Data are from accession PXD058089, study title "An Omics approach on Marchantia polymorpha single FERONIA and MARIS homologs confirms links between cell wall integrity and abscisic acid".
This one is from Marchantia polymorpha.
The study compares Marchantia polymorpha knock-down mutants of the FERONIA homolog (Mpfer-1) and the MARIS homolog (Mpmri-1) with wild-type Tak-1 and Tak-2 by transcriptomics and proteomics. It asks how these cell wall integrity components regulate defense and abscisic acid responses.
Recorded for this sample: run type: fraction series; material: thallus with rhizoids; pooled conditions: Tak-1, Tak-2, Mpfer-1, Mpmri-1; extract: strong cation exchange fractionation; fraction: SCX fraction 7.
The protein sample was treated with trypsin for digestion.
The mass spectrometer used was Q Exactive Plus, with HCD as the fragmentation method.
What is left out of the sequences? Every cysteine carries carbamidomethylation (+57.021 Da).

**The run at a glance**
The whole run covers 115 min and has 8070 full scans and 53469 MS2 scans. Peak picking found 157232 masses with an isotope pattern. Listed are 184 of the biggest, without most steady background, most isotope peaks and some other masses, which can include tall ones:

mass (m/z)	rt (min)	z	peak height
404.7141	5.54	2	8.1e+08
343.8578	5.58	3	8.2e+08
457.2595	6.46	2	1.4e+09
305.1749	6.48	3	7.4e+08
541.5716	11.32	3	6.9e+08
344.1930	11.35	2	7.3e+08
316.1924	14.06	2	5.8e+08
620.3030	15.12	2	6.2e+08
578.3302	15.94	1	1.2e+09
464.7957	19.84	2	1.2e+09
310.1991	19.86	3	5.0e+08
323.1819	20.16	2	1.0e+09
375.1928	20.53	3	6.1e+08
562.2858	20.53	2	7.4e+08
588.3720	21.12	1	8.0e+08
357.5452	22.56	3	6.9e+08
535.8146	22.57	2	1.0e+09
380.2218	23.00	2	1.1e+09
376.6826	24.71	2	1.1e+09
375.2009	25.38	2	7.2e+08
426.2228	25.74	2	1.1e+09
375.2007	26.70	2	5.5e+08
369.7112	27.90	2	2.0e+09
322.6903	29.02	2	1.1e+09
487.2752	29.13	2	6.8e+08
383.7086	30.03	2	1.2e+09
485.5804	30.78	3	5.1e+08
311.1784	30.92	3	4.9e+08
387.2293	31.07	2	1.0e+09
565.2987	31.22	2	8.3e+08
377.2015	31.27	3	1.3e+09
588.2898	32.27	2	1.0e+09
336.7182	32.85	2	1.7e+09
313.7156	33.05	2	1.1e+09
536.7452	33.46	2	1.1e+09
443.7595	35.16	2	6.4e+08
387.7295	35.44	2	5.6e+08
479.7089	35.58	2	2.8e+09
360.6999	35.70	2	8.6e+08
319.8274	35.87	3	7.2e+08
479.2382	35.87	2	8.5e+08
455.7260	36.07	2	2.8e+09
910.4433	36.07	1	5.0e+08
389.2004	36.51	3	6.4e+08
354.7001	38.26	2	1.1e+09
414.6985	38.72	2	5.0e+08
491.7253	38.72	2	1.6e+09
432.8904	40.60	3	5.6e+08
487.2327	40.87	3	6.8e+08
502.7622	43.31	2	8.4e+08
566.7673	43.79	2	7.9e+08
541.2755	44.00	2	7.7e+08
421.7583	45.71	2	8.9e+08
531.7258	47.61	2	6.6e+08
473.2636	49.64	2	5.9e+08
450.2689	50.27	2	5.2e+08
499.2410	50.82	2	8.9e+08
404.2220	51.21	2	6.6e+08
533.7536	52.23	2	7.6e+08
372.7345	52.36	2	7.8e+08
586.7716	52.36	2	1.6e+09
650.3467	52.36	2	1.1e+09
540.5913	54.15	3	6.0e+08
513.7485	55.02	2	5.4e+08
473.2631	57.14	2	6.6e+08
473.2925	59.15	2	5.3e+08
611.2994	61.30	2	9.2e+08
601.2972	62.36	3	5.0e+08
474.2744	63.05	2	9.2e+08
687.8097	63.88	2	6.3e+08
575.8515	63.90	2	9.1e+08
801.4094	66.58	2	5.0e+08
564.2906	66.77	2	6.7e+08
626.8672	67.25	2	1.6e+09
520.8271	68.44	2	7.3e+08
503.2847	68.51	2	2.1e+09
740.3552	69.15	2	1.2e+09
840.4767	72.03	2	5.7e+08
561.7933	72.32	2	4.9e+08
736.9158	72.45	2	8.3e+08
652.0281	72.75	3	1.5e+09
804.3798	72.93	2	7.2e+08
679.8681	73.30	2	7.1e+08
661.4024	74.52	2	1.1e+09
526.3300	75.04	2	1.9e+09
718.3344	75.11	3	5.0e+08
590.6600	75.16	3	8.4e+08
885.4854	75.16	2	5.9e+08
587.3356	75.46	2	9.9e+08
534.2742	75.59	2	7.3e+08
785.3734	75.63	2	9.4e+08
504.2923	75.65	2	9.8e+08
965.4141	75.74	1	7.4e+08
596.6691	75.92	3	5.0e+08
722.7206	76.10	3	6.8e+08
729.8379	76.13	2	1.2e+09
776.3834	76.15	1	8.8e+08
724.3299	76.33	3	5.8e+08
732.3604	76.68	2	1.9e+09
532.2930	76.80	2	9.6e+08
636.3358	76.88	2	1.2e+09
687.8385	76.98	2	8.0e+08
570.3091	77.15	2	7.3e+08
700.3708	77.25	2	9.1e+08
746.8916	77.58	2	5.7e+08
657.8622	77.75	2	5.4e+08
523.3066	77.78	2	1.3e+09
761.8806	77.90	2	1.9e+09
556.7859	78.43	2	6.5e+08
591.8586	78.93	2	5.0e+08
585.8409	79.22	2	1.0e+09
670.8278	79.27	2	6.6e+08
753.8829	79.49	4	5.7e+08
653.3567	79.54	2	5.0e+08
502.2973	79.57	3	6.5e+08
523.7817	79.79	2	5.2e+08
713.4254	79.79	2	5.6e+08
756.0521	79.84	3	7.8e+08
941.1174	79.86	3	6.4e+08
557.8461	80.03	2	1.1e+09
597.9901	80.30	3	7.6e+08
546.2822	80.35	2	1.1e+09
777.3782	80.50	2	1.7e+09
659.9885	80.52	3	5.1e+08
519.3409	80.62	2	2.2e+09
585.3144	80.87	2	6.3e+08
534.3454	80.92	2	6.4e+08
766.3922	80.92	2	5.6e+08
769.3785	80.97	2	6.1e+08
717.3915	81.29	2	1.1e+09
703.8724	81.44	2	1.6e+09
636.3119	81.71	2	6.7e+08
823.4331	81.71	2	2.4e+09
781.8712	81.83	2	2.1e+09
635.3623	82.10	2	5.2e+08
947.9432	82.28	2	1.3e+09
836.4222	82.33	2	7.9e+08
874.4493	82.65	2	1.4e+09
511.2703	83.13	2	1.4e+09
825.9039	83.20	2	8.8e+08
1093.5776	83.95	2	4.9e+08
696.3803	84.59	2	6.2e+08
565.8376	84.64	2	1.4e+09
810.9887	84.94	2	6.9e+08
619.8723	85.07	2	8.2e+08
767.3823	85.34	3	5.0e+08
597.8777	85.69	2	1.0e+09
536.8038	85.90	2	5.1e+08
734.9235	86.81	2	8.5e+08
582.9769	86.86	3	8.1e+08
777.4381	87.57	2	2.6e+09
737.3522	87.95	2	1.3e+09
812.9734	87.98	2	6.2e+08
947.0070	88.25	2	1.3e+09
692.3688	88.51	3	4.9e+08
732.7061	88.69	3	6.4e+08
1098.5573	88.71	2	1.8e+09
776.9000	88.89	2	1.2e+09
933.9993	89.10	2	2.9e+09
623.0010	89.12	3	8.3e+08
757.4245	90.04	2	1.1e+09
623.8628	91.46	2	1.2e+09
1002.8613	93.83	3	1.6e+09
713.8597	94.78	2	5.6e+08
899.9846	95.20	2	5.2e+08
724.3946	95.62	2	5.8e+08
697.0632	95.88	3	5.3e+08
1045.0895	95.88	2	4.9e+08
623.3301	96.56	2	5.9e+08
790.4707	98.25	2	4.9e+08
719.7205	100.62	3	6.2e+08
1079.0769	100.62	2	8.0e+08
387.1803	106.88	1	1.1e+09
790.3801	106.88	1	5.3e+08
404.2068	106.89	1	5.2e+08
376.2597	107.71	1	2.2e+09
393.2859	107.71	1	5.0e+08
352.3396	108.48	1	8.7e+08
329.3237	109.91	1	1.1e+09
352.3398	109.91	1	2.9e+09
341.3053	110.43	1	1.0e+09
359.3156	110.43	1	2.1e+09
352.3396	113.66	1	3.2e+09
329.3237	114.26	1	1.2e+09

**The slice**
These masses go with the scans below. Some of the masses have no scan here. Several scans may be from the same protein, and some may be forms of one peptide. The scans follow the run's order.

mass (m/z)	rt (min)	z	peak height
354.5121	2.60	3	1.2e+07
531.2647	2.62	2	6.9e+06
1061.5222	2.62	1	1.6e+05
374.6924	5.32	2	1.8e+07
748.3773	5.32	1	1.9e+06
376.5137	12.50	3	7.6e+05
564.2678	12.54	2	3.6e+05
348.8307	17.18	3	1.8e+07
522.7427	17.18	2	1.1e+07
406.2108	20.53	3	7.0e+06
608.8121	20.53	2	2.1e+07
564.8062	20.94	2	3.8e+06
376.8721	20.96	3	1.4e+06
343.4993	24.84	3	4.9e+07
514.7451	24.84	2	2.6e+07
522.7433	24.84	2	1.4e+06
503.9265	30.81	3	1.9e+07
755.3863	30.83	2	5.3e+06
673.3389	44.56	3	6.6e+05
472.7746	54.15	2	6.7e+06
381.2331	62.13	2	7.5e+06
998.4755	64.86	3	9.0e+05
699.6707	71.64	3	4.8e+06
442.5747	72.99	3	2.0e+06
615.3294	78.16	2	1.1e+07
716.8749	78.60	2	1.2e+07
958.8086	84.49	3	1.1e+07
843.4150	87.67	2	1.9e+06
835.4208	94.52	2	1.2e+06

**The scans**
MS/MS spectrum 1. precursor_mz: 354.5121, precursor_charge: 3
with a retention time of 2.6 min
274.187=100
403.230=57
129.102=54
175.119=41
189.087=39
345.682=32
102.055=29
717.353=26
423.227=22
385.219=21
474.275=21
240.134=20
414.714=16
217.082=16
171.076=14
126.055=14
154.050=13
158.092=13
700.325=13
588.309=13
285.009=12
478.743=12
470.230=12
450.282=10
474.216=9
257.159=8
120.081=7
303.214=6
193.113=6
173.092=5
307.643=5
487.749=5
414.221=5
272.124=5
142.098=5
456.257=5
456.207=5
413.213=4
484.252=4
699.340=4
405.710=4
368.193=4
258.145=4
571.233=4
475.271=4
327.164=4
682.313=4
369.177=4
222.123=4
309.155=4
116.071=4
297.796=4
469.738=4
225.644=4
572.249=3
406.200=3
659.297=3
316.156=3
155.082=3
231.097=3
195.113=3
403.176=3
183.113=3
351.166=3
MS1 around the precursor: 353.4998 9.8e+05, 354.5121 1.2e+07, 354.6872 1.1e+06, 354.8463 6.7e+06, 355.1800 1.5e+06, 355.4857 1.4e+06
Ions assigned:
ion	m/z
y1	175.119
y2	274.187
y3	403.230
y5	588.309
y6	717.353
y7++	423.227
y8++	487.749
b2	217.082
b3++	173.092
b4	474.216
b6	659.297
y1-NH3	158.092
y2-NH3	257.159
y3-H2O	385.219
y3-H2O++	193.113
y4-H2O	456.257
y6-H2O	699.340
y6-NH3	700.325
y7-H2O++	414.221
y7-NH3++	414.714
y8-H2O++	478.743
b3-H2O	327.164
b4-H2O	456.207
b5-NH3	571.233
a2	189.087
internal-EK-H2O	240.134
internal-EK	258.145
immonium E	102.055
Proposed sequence: SEKENAEVR
Chance of being right: 99%
Protein: T-complex protein 1 subunit eta (AXG93_4259s1110, A0A176WS04)

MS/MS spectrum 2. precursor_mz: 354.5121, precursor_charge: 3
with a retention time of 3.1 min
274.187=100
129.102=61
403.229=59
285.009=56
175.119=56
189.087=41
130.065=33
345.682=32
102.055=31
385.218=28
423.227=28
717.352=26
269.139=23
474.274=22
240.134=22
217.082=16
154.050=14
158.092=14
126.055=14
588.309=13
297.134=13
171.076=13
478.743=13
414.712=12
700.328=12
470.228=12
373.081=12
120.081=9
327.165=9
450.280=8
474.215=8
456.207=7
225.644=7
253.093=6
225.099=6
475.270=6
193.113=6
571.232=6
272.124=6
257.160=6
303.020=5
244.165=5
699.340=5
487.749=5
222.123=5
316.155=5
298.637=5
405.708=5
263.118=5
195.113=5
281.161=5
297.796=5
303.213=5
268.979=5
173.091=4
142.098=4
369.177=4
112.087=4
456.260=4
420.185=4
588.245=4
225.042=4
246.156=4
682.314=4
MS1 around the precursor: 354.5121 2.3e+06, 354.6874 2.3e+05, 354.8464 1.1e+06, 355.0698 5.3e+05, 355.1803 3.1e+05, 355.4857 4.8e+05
Same precursor as scan 1. Shared peaks include that scan's b4, y1, y2, y3, y5, y6, y7++ and y8++.
Ions assigned:
ion	m/z
y1	175.119
y2	274.187
y3	403.229
y5	588.309
y6	717.352
y7++	423.227
y8++	487.749
b2	217.082
b3++	173.091
b4	474.215
y1-NH3	158.092
y2-NH3	257.160
y3-H2O	385.218
y3-H2O++	193.113
y4-H2O	456.260
y6-H2O	699.340
y6-NH3	700.328
y7-NH3++	414.712
y8-H2O++	478.743
b3-H2O	327.165
b4-H2O	456.207
b5-NH3	571.232
a2	189.087
immonium E	102.055
immonium R-NH3	112.087
Proposed sequence: SEKENAEVR
Chance of being right: 99%
Protein: T-complex protein 1 subunit eta (AXG93_4259s1110, A0A176WS04)

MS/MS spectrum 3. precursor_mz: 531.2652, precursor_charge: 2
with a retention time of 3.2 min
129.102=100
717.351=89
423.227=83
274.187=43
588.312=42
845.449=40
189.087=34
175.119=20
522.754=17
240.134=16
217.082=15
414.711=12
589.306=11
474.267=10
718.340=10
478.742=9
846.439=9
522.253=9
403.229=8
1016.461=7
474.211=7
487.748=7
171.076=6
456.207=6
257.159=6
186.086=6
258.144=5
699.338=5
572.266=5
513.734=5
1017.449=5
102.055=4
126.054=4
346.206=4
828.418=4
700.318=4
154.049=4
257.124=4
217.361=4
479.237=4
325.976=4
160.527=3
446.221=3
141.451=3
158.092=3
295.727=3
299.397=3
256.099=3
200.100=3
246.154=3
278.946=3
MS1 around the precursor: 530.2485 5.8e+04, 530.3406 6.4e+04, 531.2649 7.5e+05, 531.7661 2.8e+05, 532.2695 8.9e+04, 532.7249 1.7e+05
The same neutral mass as scan 1, at another charge. The peaks in common include that scan's b2, y1, y2, y3, y5, y6, y7++ and y8++.
Ions assigned:
ion	m/z
y1	175.119
y2	274.187
y3	403.229
y4	474.267
y5	588.312
y6	717.351
y7	845.449
y7++	423.227
y8++	487.748
b2	217.082
y1-NH3	158.092
y2-NH3	257.159
y6-H2O	699.338
y6-NH3	700.318
y7-NH3	828.418
y7-NH3++	414.711
y8-H2O++	478.742
y8-NH3++	479.237
b4-H2O	456.207
a2	189.087
prec-H2O++	522.253
prec-NH3++	522.754
internal-NA	186.086
internal-EK-H2O	240.134
internal-EK	258.144
immonium E	102.055
Proposed sequence: SEKENAEVR
Chance of being right: 99%
Protein: T-complex protein 1 subunit eta (AXG93_4259s1110, A0A176WS04)

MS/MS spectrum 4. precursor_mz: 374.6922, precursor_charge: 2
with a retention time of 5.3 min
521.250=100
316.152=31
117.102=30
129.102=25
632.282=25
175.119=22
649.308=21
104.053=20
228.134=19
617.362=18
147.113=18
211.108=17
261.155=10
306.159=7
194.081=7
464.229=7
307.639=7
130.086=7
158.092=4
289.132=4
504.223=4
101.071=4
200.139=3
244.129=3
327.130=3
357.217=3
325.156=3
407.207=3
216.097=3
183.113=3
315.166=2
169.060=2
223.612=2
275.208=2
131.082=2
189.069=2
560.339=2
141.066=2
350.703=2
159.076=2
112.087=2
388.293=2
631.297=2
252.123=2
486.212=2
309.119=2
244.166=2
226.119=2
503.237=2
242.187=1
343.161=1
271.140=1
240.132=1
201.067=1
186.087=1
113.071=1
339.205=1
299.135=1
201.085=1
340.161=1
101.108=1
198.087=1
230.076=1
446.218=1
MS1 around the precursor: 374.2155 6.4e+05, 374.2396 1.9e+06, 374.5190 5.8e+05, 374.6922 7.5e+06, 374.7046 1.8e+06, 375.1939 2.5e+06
Ions assigned:
ion	m/z
y1	175.119
y2	306.159
y3	407.207
y4	464.229
y5	521.250
y6	649.308
y6++	325.156
b2	228.134
y1-NH3	158.092
y2-NH3	289.132
y4-H2O	446.218
y4-H2O++	223.612
y5-H2O	503.237
y5-NH3	504.223
y5-H2O++	252.123
y6-H2O	631.297
y6-NH3	632.282
y6-H2O++	316.152
b2-NH3	211.108
a2	200.139
internal-GT-CO	131.082
internal-GT-H2O	141.066
internal-GT	159.076
internal-QG	186.087
internal-GGT-H2O	198.087
internal-GGT	216.097
immonium Q	101.071
immonium M	104.053
immonium R-NH3	112.087
Proposed sequence: VQGGTMR
Chance of being right: 99%
Protein: T-complex protein 1 subunit eta (AXG93_4259s1110, A0A176WS04)

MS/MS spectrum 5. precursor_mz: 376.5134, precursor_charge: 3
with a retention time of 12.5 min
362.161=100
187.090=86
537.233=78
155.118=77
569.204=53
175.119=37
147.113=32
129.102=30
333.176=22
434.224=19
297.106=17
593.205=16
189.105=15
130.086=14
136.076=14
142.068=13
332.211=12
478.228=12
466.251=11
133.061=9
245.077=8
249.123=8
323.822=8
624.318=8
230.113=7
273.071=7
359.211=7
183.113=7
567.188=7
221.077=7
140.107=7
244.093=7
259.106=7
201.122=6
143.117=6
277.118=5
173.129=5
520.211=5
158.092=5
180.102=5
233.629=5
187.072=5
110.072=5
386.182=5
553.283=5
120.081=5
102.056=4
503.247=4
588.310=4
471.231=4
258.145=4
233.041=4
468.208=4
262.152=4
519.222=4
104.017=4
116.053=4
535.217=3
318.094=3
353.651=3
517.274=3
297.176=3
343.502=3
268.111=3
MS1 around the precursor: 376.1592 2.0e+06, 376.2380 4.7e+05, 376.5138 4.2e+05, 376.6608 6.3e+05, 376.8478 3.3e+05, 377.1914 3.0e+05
Ions assigned:
ion	m/z
y1	175.119
y4	466.251
y4++	233.629
y5	553.283
y6	624.318
y7++	386.182
b2	244.093
y1-NH3	158.092
b9-H2O++	468.208
immonium H	110.072
Proposed sequence: DQIM[Oxidation]ASPHGR
Chance of being right: 90%
Protein: Serine hydroxymethyltransferase (AXG93_1962s1250, A0A176WDF2)

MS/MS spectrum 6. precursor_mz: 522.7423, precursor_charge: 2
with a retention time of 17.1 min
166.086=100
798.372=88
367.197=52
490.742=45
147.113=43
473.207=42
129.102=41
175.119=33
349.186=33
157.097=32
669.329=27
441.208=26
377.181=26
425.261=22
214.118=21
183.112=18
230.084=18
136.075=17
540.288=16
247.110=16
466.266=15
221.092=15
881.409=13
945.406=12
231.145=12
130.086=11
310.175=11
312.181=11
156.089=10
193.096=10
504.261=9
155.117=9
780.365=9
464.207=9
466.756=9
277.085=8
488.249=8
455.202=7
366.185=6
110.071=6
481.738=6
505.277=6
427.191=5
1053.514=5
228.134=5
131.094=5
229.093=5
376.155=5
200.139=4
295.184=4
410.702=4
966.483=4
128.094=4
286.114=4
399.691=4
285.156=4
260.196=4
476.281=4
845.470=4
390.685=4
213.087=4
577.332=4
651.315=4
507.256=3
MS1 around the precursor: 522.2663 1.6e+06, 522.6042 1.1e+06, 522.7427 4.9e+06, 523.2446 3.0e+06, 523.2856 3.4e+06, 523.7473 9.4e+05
Ions assigned:
ion	m/z
y1	175.119
y2	312.181
y3	425.261
y4	540.288
y5	669.329
y6	798.372
y6++	399.691
y7	945.406
y7++	473.207
b2	247.110
b3	376.155
y5-H2O	651.315
y6-H2O	780.365
y6-H2O++	390.685
y7-CH4SO	881.409
y7-CH4SO++	441.208
y7-H2O++	464.207
b2-CH4SO	183.112
prec-CH4SO++	490.742
immonium H	110.071
Proposed sequence: VM[Oxidation]EEDLHR
Chance of being right: 99%
Protein: T-complex protein 1 subunit eta (AXG93_4259s1110, A0A176WS04)

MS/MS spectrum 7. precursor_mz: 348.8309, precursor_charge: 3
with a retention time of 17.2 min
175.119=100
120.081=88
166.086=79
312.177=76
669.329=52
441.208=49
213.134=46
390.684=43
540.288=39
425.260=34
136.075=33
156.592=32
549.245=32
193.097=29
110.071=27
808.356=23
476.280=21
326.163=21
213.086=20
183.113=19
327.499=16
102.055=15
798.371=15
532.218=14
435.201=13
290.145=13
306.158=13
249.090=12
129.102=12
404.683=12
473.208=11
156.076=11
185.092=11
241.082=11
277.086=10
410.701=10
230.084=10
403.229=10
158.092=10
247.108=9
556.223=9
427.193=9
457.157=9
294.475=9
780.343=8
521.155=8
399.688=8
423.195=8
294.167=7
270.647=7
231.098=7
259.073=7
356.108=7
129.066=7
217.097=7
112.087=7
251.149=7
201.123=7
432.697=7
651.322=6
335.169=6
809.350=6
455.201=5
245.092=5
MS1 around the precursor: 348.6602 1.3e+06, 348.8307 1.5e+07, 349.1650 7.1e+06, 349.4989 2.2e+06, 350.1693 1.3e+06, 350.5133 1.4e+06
The same neutral mass as scan 6, in a different charge state and at about the same time. The peaks in common include scan 6's y1, y2, y3, y4, y5, y6, y6++ and y7++.
Ions assigned:
ion	m/z
y1	175.119
y2	312.177
y2++	156.592
y3	425.260
y3++	213.134
y4	540.288
y4++	270.647
y5	669.329
y5++	335.169
y6	798.371
y6++	399.688
y7++	473.208
b2	247.108
y1-NH3	158.092
y2-H2O	294.167
y5-H2O	651.322
y5-H2O++	326.163
y6-H2O++	390.684
y7-CH4SO++	441.208
b2-CH4SO	183.113
b5-CH4SO	556.223
prec-CH4SO+++	327.499
internal-M[Oxidation]E-CO	249.090
internal-LH	251.149
internal-M[Oxidation]E-H2O	259.073
internal-M[Oxidation]E	277.086
internal-M[Oxidation]EED	521.155
immonium E	102.055
immonium H	110.071
immonium R-NH3	112.087
Proposed sequence: VM[Oxidation]EEDLHR
Chance of being right: 99%
Protein: T-complex protein 1 subunit eta (AXG93_4259s1110, A0A176WS04)

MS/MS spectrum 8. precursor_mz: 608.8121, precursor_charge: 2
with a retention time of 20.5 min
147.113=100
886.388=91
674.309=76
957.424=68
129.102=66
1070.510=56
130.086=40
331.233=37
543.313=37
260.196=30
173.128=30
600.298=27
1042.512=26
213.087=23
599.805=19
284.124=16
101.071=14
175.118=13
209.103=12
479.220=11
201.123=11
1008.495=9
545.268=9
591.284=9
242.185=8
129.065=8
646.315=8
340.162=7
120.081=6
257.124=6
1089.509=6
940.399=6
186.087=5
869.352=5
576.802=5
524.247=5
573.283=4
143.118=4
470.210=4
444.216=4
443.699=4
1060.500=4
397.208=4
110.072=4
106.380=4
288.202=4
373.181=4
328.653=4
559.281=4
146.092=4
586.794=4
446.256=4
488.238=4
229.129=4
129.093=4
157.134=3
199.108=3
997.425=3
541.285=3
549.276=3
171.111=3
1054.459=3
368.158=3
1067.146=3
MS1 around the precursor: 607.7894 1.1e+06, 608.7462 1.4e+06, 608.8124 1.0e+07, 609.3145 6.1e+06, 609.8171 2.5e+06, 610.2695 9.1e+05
Ions assigned:
ion	m/z
y1	147.113
y2	260.196
y3	331.233
y4	446.256
y5	543.313
b3	373.181
b4	444.216
b5	545.268
b6	674.309
b8	886.388
b8++	443.699
b9	957.424
b9++	479.220
b10	1070.510
y1-H2O	129.102
y1-NH3	130.086
y2-H2O	242.185
y10-H2O	1042.512
b6-H2O++	328.653
b9-NH3	940.399
b9-H2O++	470.210
a6	646.315
prec-H2O++	599.805
prec-NH3++	600.298
internal-PD	213.087
internal-PDA	284.124
internal-PDAL	397.208
Proposed sequence: RSEATEPDALK
Chance of being right: 99%
Protein: Uncharacterized protein (AXG93_1275s1030, A0A176VL90)

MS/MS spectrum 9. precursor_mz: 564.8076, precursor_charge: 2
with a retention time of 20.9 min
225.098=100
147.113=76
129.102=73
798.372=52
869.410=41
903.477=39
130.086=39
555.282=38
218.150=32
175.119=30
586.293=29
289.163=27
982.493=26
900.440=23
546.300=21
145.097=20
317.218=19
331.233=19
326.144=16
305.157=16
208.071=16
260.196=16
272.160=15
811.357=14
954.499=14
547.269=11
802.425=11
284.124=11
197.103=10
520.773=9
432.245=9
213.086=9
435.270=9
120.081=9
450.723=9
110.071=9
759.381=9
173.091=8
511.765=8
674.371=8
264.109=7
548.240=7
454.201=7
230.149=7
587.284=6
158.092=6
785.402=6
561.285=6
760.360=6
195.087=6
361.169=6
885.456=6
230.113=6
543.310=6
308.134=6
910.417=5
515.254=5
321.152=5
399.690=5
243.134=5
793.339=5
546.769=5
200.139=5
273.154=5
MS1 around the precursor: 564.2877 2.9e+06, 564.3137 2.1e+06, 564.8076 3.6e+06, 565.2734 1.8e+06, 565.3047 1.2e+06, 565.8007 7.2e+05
Ions assigned:
ion	m/z
y1	147.113
y2	260.196
y3	331.233
y5	543.310
y5++	272.160
b5	515.254
b6	586.293
b8	798.372
b8++	399.690
b9	869.410
b10	982.493
y1-H2O	129.102
y1-NH3	130.086
a10	954.499
internal-APD	284.124
Proposed sequence: RSEAAAPDALK
Chance of being right: 90%
Protein: a variant or close relative of Uncharacterized protein (AXG93_1275s1030, A0A176VL90)

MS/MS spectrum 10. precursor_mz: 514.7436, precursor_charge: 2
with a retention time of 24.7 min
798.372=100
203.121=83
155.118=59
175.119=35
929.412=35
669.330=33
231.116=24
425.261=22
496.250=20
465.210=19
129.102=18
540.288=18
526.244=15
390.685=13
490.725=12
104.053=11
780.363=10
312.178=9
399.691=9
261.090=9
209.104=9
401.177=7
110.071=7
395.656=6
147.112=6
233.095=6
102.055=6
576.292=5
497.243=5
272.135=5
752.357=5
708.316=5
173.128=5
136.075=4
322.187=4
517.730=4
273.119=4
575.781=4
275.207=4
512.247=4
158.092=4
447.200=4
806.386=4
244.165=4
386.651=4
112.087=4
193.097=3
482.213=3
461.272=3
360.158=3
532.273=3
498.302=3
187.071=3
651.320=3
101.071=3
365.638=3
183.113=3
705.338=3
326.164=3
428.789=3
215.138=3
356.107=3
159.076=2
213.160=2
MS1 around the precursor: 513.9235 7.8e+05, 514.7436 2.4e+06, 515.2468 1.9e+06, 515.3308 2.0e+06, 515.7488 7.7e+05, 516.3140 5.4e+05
Compared with scan 6, this peptide measures about 16.00 Da lighter. Shared peaks include that scan's y1, y2, y3, y4, y5, y6 and y6++. Moved by the same mass, divided by the ion's charge: scan 6's b2 to 231.116, b3 to 360.158, y7 to 929.412, y7++ to 465.210.
Ions assigned:
ion	m/z
y1	175.119
y2	312.178
y3	425.261
y4	540.288
y5	669.330
y6	798.372
y6++	399.691
y7	929.412
y7++	465.210
b2	231.116
b3	360.158
y1-NH3	158.092
y5-H2O	651.320
y5-H2O++	326.164
y6-H2O	780.363
y6-H2O++	390.685
a2	203.121
internal-ME-CO	233.095
internal-ME	261.090
immonium E	102.055
immonium M	104.053
immonium H	110.071
immonium R-NH3	112.087
Proposed sequence: VMEEDLHR
Chance of being right: 99%
Protein: T-complex protein 1 subunit eta (AXG93_4259s1110, A0A176WS04)

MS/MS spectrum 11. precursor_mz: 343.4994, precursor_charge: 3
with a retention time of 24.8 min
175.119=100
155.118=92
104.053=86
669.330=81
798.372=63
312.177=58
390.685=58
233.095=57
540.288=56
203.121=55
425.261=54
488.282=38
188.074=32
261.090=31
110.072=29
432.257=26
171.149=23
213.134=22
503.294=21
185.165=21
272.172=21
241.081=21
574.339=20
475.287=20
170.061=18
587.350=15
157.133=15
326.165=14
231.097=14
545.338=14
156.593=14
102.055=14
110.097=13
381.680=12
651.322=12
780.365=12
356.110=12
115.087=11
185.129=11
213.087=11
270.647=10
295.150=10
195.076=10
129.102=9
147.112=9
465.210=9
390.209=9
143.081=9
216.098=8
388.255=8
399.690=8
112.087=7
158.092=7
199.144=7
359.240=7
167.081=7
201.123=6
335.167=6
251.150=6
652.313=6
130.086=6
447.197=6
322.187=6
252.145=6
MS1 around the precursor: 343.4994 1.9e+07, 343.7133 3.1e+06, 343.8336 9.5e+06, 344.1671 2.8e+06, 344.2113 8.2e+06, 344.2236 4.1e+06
The same neutral mass as scan 10, in a different charge state and at about the same time. The peaks in common include that scan's y1, y2, y3, y4, y5, y6, y6++ and y7++.
Ions assigned:
ion	m/z
y1	175.119
y2	312.177
y2++	156.593
y3	425.261
y3++	213.134
y4	540.288
y4++	270.647
y5	669.330
y5++	335.167
y6	798.372
y6++	399.690
y7++	465.210
y1-NH3	158.092
y2-NH3	295.150
y5-H2O	651.322
y5-H2O++	326.165
y6-H2O	780.365
y6-H2O++	390.685
a2	203.121
internal-ME-CO	233.095
internal-LH	251.150
internal-ME	261.090
immonium E	102.055
immonium M	104.053
immonium H	110.072
immonium R-NH3	112.087
Proposed sequence: VMEEDLHR
Chance of being right: 99%
Protein: T-complex protein 1 subunit eta (AXG93_4259s1110, A0A176WS04)

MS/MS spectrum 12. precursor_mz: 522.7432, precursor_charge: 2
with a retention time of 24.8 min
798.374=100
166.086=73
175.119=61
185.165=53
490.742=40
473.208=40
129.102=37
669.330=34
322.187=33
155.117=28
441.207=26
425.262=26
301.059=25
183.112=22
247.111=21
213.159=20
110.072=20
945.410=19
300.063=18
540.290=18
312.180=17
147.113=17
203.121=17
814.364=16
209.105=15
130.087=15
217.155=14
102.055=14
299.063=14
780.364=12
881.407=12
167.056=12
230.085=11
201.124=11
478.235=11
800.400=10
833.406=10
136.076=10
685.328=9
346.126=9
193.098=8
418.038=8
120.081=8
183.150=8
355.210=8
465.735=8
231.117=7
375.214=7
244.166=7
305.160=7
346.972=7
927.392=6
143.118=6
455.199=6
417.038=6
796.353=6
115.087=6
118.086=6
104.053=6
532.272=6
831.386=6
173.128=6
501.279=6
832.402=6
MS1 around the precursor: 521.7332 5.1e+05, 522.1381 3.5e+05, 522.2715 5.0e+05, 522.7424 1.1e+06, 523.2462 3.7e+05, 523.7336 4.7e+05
The same neutral mass as scan 7, at another charge, but 8 min later. Recurring here: scan 7's b2, y1, y2, y3, y4, y5, y6 and y7++.
Ions assigned:
ion	m/z
y1	175.119
y2	312.180
y3	425.262
y4	540.290
y5	669.330
y6	798.374
y7	945.410
y7++	473.208
b2	247.111
y6-H2O	780.364
y7-CH4SO	881.407
y7-H2O	927.392
y7-CH4SO++	441.207
b2-CH4SO	183.112
prec-CH4SO++	490.742
immonium E	102.055
immonium M	104.053
immonium H	110.072
Proposed sequence: VM[Oxidation]EEDLHR
Chance of being right: 99%
Protein: T-complex protein 1 subunit eta (AXG93_4259s1110, A0A176WS04)

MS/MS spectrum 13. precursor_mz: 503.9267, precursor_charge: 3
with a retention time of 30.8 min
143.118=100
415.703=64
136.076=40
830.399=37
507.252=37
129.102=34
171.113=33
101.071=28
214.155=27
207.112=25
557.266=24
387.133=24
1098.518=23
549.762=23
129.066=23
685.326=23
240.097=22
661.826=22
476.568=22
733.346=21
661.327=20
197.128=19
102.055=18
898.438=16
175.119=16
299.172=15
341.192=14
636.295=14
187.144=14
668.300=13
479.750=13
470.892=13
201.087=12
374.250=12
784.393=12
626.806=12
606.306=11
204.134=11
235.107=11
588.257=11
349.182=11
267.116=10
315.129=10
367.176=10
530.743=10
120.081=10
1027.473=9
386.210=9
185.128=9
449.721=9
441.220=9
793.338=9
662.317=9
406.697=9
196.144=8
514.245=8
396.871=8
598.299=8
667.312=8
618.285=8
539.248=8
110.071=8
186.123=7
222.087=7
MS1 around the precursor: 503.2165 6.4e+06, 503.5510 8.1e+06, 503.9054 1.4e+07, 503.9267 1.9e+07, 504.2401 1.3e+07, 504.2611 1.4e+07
Ions assigned:
ion	m/z
y2	204.134
y3	341.192
y5	557.266
y6	685.326
y7	784.393
y8	898.438
y8++	449.721
y9	1027.473
y9++	514.245
y10	1098.518
y10++	549.762
y11++	606.306
b2	171.113
b3	299.172
y1-H2O	129.102
y2-H2O	186.123
y6-H2O	667.312
y6-NH3	668.300
y12-H2O++	661.327
y12-NH3++	661.826
a2	143.118
internal-AEN	315.129
immonium Q	101.071
immonium E	102.055
immonium H	110.071
Proposed sequence: AVQIAENVQSEHGK
Chance of being right: 99%
Protein: Serine hydroxymethyltransferase (AXG93_1962s1250, A0A176WDF2)
Probably co-isolated: EQM[Oxidation]FKPPEGTSSR (3+), giving y1 175.119, y3 349.182, y5 507.252, y6 636.295, y7 733.346, y8 830.399

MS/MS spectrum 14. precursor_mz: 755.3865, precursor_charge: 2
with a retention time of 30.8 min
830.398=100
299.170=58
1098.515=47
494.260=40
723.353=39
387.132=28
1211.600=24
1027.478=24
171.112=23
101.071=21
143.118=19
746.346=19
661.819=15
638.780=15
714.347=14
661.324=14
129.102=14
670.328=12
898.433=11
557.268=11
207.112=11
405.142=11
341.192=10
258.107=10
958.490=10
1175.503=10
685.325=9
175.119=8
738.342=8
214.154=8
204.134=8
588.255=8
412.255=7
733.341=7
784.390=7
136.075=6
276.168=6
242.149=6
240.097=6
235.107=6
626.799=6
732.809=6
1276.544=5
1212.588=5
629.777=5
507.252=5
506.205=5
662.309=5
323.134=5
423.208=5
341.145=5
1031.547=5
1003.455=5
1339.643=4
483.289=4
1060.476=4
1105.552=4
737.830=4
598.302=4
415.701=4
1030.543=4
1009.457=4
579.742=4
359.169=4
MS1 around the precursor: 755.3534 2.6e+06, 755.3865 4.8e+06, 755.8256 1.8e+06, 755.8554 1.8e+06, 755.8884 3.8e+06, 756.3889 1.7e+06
Same neutral mass as scan 13, at another charge and at about the same time. Shared peaks include scan 13's y2, y3, y5, y6, y7, y8, y9 and y10.
Ions assigned:
ion	m/z
y2	204.134
y3	341.192
y5	557.268
y6	685.325
y7	784.390
y8	898.433
y9	1027.478
y10	1098.515
y11	1211.600
y12	1339.643
y12++	670.328
b2	171.112
b3	299.170
b4	412.255
b5	483.289
y1-H2O	129.102
y9-H2O	1009.457
y12-H2O++	661.324
y12-NH3++	661.819
a2	143.118
immonium Q	101.071
Proposed sequence: AVQIAENVQSEHGK
Chance of being right: 99%
Protein: Serine hydroxymethyltransferase (AXG93_1962s1250, A0A176WDF2)
Probably co-isolated: EQM[Oxidation]FKPPEGTSSR (2+), giving y1 175.119, b2 258.107, b3 405.142, y5 507.252, y7 733.341, y8 830.398, y9 958.490, b8 1003.455, b9 1060.476

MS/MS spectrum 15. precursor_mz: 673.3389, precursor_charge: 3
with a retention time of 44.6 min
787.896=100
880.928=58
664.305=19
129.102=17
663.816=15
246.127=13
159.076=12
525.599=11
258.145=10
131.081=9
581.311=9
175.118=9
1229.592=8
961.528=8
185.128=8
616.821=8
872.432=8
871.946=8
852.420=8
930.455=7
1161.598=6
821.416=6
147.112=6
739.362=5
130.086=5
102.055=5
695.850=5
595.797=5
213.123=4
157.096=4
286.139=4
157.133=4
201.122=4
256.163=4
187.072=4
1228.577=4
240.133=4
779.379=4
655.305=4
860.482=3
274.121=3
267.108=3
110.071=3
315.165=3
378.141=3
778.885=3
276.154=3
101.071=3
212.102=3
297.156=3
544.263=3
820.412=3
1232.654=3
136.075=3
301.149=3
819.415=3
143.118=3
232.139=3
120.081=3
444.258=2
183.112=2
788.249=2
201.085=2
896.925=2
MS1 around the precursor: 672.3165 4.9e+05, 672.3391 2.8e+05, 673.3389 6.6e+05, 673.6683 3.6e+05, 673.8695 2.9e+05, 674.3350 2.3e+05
Ions assigned:
ion	m/z
y1	175.118
y11++	595.797
y13++	695.850
y14++	739.362
y15++	787.896
y16++	852.420
y17++	880.928
y18++	930.455
b2	159.076
b3	258.145
b4	315.165
y15-H2O++	778.885
y15-NH3++	779.379
b3-H2O	240.133
b4-H2O	297.156
a2	131.081
internal-VG-CO	129.102
internal-VG	157.096
internal-SI-H2O	183.112
internal-GE	187.072
internal-AE	201.085
internal-SI	201.122
internal-VGE	286.139
immonium E	102.055
Proposed sequence: SAVGEPSSISSAESANVNRR
Chance of being right: 90%
Protein: C2H2-type domain-containing protein (AXG93_2294s1380, A0A176WEI8)

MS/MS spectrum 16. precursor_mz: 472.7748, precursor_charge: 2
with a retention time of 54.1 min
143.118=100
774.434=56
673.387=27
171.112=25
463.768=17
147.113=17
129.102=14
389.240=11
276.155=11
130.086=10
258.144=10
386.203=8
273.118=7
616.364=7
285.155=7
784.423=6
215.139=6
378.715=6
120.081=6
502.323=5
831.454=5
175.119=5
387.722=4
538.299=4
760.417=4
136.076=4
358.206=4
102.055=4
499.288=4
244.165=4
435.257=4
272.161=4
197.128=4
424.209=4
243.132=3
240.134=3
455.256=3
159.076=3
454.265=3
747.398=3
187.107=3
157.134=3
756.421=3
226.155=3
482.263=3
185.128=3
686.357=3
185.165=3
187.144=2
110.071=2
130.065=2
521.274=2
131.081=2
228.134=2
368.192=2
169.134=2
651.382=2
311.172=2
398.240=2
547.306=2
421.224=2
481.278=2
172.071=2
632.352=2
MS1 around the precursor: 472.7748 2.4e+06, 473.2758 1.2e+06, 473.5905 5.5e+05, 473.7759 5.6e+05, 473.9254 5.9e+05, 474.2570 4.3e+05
Ions assigned:
ion	m/z
y1	147.113
y2	276.155
y3	389.240
y4	502.323
y5	616.364
y6	673.387
y7	774.434
y7++	387.722
b2	171.112
b3	272.161
y1-H2O	129.102
y1-NH3	130.086
y2-H2O	258.144
y7-H2O	756.421
y7-H2O++	378.715
y8-H2O++	435.257
b4-H2O	311.172
b6-H2O	538.299
b7-H2O	651.382
a2	143.118
a3	244.165
prec-H2O++	463.768
internal-TG-CO	131.081
internal-TG	159.076
internal-GN	172.071
internal-LT-CO	187.144
internal-LT-H2O	197.128
internal-LT	215.139
internal-NL	228.134
internal-LE	243.132
internal-TGN	273.118
internal-GNL	285.155
internal-LTGN	386.203
internal-GNLL	398.240
immonium E	102.055
Proposed sequence: GLTGNLLEK
Chance of being right: 99%
Protein: Serine hydroxymethyltransferase (AXG93_1962s1250, A0A176WDF2)

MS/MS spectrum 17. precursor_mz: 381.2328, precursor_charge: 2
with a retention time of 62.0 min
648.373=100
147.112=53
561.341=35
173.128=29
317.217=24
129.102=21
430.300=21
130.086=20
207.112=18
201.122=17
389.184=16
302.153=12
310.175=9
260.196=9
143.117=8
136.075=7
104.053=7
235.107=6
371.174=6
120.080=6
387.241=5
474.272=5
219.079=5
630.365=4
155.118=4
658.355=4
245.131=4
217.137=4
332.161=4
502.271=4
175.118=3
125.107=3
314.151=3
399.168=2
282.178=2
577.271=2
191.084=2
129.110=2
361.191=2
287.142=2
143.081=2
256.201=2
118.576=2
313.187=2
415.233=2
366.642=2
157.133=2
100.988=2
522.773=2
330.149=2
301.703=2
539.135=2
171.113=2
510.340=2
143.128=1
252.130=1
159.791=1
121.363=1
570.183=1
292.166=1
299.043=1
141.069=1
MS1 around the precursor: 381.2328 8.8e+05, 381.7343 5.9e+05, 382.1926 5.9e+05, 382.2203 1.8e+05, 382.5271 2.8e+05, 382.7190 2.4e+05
Ions assigned:
ion	m/z
y1	147.112
y2	260.196
y3	317.217
y4	430.300
y5	561.341
y6	648.373
b2	201.122
b3	332.161
b5	502.271
y1-H2O	129.102
y1-NH3	130.086
y6-H2O	630.365
b3-H2O	314.151
a2	173.128
a5	474.272
internal-LG-CO	143.117
internal-LG	171.113
internal-SM-CO	191.084
internal-ML-CO	217.137
internal-SM	219.079
internal-ML	245.131
internal-MLG	302.153
internal-SMLG	389.184
internal-MLGI	415.233
immonium M	104.053
Proposed sequence: LSMLGIK
Chance of being right: 75%
Lower-ranked matches: LSMLGLK 20%
The I/L forms fit the peaks equally well.
Protein: T-complex protein 1 subunit eta (AXG93_4259s1110, A0A176WS04)

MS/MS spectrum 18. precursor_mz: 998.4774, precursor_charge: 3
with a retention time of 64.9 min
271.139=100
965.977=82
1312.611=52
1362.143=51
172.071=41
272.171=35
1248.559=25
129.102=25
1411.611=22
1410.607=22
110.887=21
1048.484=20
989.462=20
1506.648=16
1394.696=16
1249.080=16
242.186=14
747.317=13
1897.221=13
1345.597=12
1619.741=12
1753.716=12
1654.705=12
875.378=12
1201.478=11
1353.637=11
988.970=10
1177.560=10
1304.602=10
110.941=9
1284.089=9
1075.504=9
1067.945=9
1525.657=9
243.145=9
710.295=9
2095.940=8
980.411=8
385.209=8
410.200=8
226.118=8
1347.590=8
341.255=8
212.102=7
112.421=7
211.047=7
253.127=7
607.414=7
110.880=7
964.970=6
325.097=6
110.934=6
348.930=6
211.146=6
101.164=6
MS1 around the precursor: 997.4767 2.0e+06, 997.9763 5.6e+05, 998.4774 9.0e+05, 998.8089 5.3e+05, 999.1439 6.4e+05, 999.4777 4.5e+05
Ions assigned:
ion	m/z
y2	272.171
y6	747.317
y7	875.378
y9	1075.504
y14	1506.648
y15	1619.741
y19++	1048.484
y23++	1248.559
y24++	1284.089
y25++	1312.611
y26++	1362.143
b2	172.071
b3	271.139
y12-NH3	1345.597
y26-NH3++	1353.637
b3-H2O	253.127
b5-NH3	410.200
a3	243.145
internal-NP	212.102
Proposed sequence: NGVVGASAQNPHEIIGSGETSLQNCNSPR
Chance of being right: 90%
Protein: Serine hydroxymethyltransferase (AXG93_1962s1250, A0A176WDF2)

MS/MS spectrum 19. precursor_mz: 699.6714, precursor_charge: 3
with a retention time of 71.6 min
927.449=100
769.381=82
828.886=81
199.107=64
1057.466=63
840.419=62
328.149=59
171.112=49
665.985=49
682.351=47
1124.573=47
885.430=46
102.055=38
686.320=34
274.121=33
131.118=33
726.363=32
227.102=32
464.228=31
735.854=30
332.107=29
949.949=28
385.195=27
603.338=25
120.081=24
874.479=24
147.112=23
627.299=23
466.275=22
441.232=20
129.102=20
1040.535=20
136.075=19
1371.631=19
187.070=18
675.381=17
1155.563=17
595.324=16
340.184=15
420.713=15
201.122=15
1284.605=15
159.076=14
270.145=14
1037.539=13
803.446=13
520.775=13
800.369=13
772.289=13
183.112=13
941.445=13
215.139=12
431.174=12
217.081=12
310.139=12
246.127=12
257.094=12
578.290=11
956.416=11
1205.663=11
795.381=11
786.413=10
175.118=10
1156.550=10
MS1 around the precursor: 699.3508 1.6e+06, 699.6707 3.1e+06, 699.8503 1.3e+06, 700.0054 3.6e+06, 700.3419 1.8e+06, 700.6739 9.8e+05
Ions assigned:
ion	m/z
y1	147.112
y3	466.275
y5	682.351
y6	769.381
y6++	385.195
y7	840.419
y7++	420.713
y8	927.449
y8++	464.228
y9	1040.535
y9++	520.775
y10	1155.563
y10++	578.290
y11	1284.605
y12	1371.631
y12++	686.320
y13++	735.854
y14++	800.369
y15++	828.886
y16++	885.430
y17++	949.949
y18+++	665.985
b2	199.107
b3	328.149
b4	441.232
b6	627.299
b7	726.363
b10	1057.466
y1-H2O	129.102
y17-NH3++	941.445
b3-H2O	310.139
b8-H2O	795.381
a2	171.112
internal-SA	159.076
internal-LS-H2O	183.112
internal-GE	187.070
internal-LS	201.122
internal-SE	217.081
internal-PE	227.102
internal-SED	332.107
internal-PEL	340.184
internal-VSED	431.174
immonium E	102.055
immonium Y	136.075
Proposed sequence: TPELGEVSEDLSASSEYRK
Chance of being right: 99%
Protein: C2H2-type domain-containing protein (AXG93_2294s1380, A0A176WEI8)
Probably co-isolated: ICSYAQGMNLIK (2+), giving b2 274.121, y6 675.381, y7 803.446, y8 874.479, y9 1037.539, y10 1124.573

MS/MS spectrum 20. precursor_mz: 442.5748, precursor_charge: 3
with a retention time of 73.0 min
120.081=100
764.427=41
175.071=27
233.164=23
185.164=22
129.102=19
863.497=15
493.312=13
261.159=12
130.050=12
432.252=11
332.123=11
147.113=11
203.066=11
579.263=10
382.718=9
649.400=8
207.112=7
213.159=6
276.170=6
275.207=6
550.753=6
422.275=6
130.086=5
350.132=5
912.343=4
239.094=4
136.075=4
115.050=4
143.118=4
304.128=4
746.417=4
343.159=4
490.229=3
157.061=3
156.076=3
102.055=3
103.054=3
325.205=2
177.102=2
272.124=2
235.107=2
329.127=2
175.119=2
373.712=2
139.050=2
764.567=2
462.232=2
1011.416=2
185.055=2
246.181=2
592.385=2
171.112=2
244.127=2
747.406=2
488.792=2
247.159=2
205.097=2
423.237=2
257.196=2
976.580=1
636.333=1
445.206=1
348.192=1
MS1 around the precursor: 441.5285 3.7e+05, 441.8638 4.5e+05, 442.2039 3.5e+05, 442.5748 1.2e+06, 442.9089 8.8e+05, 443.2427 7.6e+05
Ions assigned:
ion	m/z
y1	147.113
y2	275.207
y3	422.275
y4	493.312
y4++	247.159
y5	592.385
y6	649.400
y6++	325.205
y7	764.427
y7++	382.718
y8	863.497
y8++	432.252
y9	976.580
y9++	488.792
b2	203.066
b3	350.132
y1-H2O	129.102
y1-NH3	130.086
y2-H2O	257.196
y7-NH3	747.406
b2-H2O	185.055
b3-H2O	332.123
b4-H2O	445.206
a2	175.071
internal-VA-CO	143.118
internal-VA	171.112
internal-LV-CO	185.164
internal-SF-CO	207.112
internal-LV	213.159
internal-FL-CO	233.164
internal-SF	235.107
internal-FL	261.159
internal-VN[Deamidated]G	272.124
internal-FK	276.170
internal-N[Deamidated]GVA	343.159
internal-SFL	348.192
immonium F	120.081
Proposed sequence: DSFLVN[Deamidated]GVAFKK
Chance of being right: 99%
Protein: T-complex protein 1 subunit eta (AXG93_4259s1110, A0A176WS04)

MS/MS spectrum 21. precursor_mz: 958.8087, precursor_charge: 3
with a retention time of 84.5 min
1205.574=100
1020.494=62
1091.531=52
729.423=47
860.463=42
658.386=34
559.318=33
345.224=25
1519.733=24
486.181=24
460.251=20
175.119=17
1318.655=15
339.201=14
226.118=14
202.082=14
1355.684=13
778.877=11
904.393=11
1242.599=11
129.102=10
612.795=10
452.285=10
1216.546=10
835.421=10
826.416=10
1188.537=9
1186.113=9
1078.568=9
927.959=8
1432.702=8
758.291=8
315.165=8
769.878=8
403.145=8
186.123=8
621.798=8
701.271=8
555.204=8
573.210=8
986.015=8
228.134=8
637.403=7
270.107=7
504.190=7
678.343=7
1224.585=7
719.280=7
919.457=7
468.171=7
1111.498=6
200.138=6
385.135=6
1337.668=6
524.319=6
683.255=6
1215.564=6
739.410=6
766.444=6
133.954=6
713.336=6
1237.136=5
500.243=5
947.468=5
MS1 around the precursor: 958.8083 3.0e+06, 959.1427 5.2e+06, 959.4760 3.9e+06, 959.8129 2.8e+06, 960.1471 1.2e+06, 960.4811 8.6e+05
Ions assigned:
ion	m/z
y1	175.119
y3	345.224
y4	460.251
y5	559.318
y6	658.386
y7	729.423
y8	860.463
y9	1020.494
y10	1091.531
y11	1205.574
y12	1318.655
y13	1432.702
y14	1519.733
y18++	986.015
y20++	1078.568
y22++	1186.113
b4	403.145
b5	504.190
b7	719.280
b9	904.393
b12	1242.599
b12++	621.798
b13	1355.684
b13++	678.343
b15++	778.877
b16++	835.421
b18++	927.959
y11-NH3	1188.537
b3-H2O	270.107
b4-H2O	385.135
b5-H2O	486.181
b6-H2O	573.210
b7-H2O	701.271
b8-H2O	758.291
b11-H2O	1111.498
b12-H2O	1224.585
b12-H2O++	612.795
b13-H2O	1337.668
b15-H2O++	769.878
b16-H2O++	826.416
internal-GK	186.123
internal-NI-CO	200.138
internal-SN	202.082
internal-PQ	226.118
internal-NI	228.134
internal-ISN	315.165
internal-PQL	339.201
internal-PQLI	452.285
Proposed sequence: EGTDTSQGKPQLISNINACMAVVDAVR
Chance of being right: 99%
Protein: T-complex protein 1 subunit eta (AXG93_4259s1110, A0A176WS04)

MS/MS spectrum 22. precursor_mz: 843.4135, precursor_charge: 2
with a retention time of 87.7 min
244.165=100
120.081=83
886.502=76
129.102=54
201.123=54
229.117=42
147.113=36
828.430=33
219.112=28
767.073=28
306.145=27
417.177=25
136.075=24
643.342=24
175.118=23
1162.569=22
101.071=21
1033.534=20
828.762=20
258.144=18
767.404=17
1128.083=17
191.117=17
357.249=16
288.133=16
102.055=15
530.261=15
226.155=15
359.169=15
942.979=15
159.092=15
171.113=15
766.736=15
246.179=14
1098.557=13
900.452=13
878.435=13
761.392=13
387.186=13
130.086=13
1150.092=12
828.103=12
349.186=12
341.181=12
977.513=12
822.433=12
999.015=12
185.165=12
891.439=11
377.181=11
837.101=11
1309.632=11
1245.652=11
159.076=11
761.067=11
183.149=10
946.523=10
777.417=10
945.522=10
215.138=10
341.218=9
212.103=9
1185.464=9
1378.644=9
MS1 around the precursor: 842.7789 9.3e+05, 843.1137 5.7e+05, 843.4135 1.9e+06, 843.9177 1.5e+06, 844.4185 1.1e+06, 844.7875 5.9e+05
Ions assigned:
ion	m/z
y1	147.113
y2	244.165
y3	357.249
y8	886.502
y9	1033.534
y10	1162.569
y11	1309.632
b2	219.112
b3	306.145
b4	377.181
y1-H2O	129.102
y1-NH3	130.086
y2-H2O	226.155
y11-CH4SO	1245.652
b3-H2O	288.133
b4-H2O	359.169
a2	191.117
a4	349.186
internal-PGFD	417.177
internal-PGFDI	530.261
internal-PGFDII	643.342
immonium E	102.055
immonium F	120.081
Proposed sequence: FASAFEM[Oxidation]PGFDIIPK
Chance of being right: 99%
Protein: Serine hydroxymethyltransferase (AXG93_1962s1250, A0A176WDF2)

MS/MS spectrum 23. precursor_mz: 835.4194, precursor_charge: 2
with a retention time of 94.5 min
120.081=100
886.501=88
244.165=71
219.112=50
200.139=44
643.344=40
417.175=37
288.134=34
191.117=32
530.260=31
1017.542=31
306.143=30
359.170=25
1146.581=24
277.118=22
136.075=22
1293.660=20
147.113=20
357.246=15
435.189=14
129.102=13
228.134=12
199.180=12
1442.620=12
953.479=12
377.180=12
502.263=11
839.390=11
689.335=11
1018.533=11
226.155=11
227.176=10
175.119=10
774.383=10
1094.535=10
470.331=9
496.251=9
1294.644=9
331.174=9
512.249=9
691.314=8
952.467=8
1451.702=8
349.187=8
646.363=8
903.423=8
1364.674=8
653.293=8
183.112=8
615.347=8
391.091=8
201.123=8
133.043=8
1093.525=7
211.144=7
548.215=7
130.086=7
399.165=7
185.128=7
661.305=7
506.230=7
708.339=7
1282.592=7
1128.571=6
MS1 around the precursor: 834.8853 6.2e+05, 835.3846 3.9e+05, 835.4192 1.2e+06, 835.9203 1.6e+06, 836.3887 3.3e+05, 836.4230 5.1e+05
Against scan 22, the neutral mass is about 15.99 Da lighter. The peaks in common include that scan's b2, b3, b4, y1, y2, y3 and y8. Moved by the same mass: scan 22's y9 to 1017.542, y10 to 1146.581, y11 to 1293.660.
Ions assigned:
ion	m/z
y1	147.113
y2	244.165
y3	357.246
y4	470.331
y8	886.501
y9	1017.542
y10	1146.581
y11	1293.660
y12	1364.674
y13	1451.702
b2	219.112
b3	306.143
b4	377.180
b6	653.293
y1-H2O	129.102
y1-NH3	130.086
y2-H2O	226.155
y10-H2O	1128.571
b3-H2O	288.134
b4-H2O	359.170
a2	191.117
a4	349.187
internal-II-CO	199.180
internal-IP	211.144
internal-II	227.176
internal-FE	277.118
internal-PGFD	417.175
internal-SAFE	435.189
internal-PGFDI	530.260
internal-PGFDII	643.344
immonium F	120.081
Proposed sequence: FASAFEMPGFDIIPK
Chance of being right: 99%
Protein: Serine hydroxymethyltransferase (AXG93_1962s1250, A0A176WDF2)

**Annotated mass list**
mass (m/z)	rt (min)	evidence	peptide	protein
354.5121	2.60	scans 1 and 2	SEKENAEVR	T-complex protein 1 subunit eta (A0A176WS04)
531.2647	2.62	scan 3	SEKENAEVR	T-complex protein 1 subunit eta (A0A176WS04)
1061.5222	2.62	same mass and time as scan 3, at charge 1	SEKENAEVR	T-complex protein 1 subunit eta (A0A176WS04)
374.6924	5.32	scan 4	VQGGTMR	T-complex protein 1 subunit eta (A0A176WS04)
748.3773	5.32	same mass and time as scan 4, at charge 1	VQGGTMR	T-complex protein 1 subunit eta (A0A176WS04)
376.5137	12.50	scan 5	DQIM[Oxidation]ASPHGR	Serine hydroxymethyltransferase (A0A176WDF2)
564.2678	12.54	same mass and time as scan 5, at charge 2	DQIM[Oxidation]ASPHGR	Serine hydroxymethyltransferase (A0A176WDF2)
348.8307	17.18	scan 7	VM[Oxidation]EEDLHR	T-complex protein 1 subunit eta (A0A176WS04)
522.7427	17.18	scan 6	VM[Oxidation]EEDLHR	T-complex protein 1 subunit eta (A0A176WS04)
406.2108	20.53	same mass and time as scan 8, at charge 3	RSEATEPDALK	Uncharacterized protein (A0A176VL90)
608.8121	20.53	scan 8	RSEATEPDALK	Uncharacterized protein (A0A176VL90)
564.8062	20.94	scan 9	RSEAAAPDALK	a variant or close relative of Uncharacterized protein (A0A176VL90)
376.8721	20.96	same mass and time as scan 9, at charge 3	RSEAAAPDALK	a variant or close relative of Uncharacterized protein (A0A176VL90)
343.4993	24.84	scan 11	VMEEDLHR	T-complex protein 1 subunit eta (A0A176WS04)
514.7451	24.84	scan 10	VMEEDLHR	T-complex protein 1 subunit eta (A0A176WS04)
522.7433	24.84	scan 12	VM[Oxidation]EEDLHR	T-complex protein 1 subunit eta (A0A176WS04)
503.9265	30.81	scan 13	AVQIAENVQSEHGK	Serine hydroxymethyltransferase (A0A176WDF2)
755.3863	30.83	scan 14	AVQIAENVQSEHGK	Serine hydroxymethyltransferase (A0A176WDF2)
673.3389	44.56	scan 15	SAVGEPSSISSAESANVNRR	C2H2-type domain-containing protein (A0A176WEI8)
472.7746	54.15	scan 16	GLTGNLLEK	Serine hydroxymethyltransferase (A0A176WDF2)
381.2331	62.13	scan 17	LSMLGIK (I or L uncertain)	T-complex protein 1 subunit eta (A0A176WS04)
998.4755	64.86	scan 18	NGVVGASAQNPHEIIGSGETSLQNCNSPR	Serine hydroxymethyltransferase (A0A176WDF2)
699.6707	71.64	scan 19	TPELGEVSEDLSASSEYRK	C2H2-type domain-containing protein (A0A176WEI8)
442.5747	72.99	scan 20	DSFLVN[Deamidated]GVAFKK	T-complex protein 1 subunit eta (A0A176WS04)
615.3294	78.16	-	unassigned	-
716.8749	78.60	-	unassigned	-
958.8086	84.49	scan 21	EGTDTSQGKPQLISNINACMAVVDAVR	T-complex protein 1 subunit eta (A0A176WS04)
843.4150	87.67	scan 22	FASAFEM[Oxidation]PGFDIIPK	Serine hydroxymethyltransferase (A0A176WDF2)
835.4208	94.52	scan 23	FASAFEMPGFDIIPK	Serine hydroxymethyltransferase (A0A176WDF2)

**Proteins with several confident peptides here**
- Scans 1, 2, 3, 4, 6, 7, 10, 11, 12, 17, 20 and 21: 6 peptides of T-complex protein 1 subunit eta (AXG93_4259s1110, A0A176WS04). These scans cover residues 83-109, 263-269, 271-289, 319-327 and 385-392 of its 710 residues.
- Scans 5, 13, 14, 16, 18, 22 and 23: 5 peptides of Serine hydroxymethyltransferase (AXG93_1962s1250, A0A176WDF2). These scans cover residues 71-99, 125-134, 597-605, 658-671 and 696-710 of its 714 residues.
- Scans 8 and 9: 2 peptides of Uncharacterized protein (AXG93_1275s1030, A0A176VL90) or of its close relatives.
- Scans 15 and 19: 2 peptides of C2H2-type domain-containing protein (AXG93_2294s1380, A0A176WEI8). These scans cover residues 533-571 of its 1153 residues.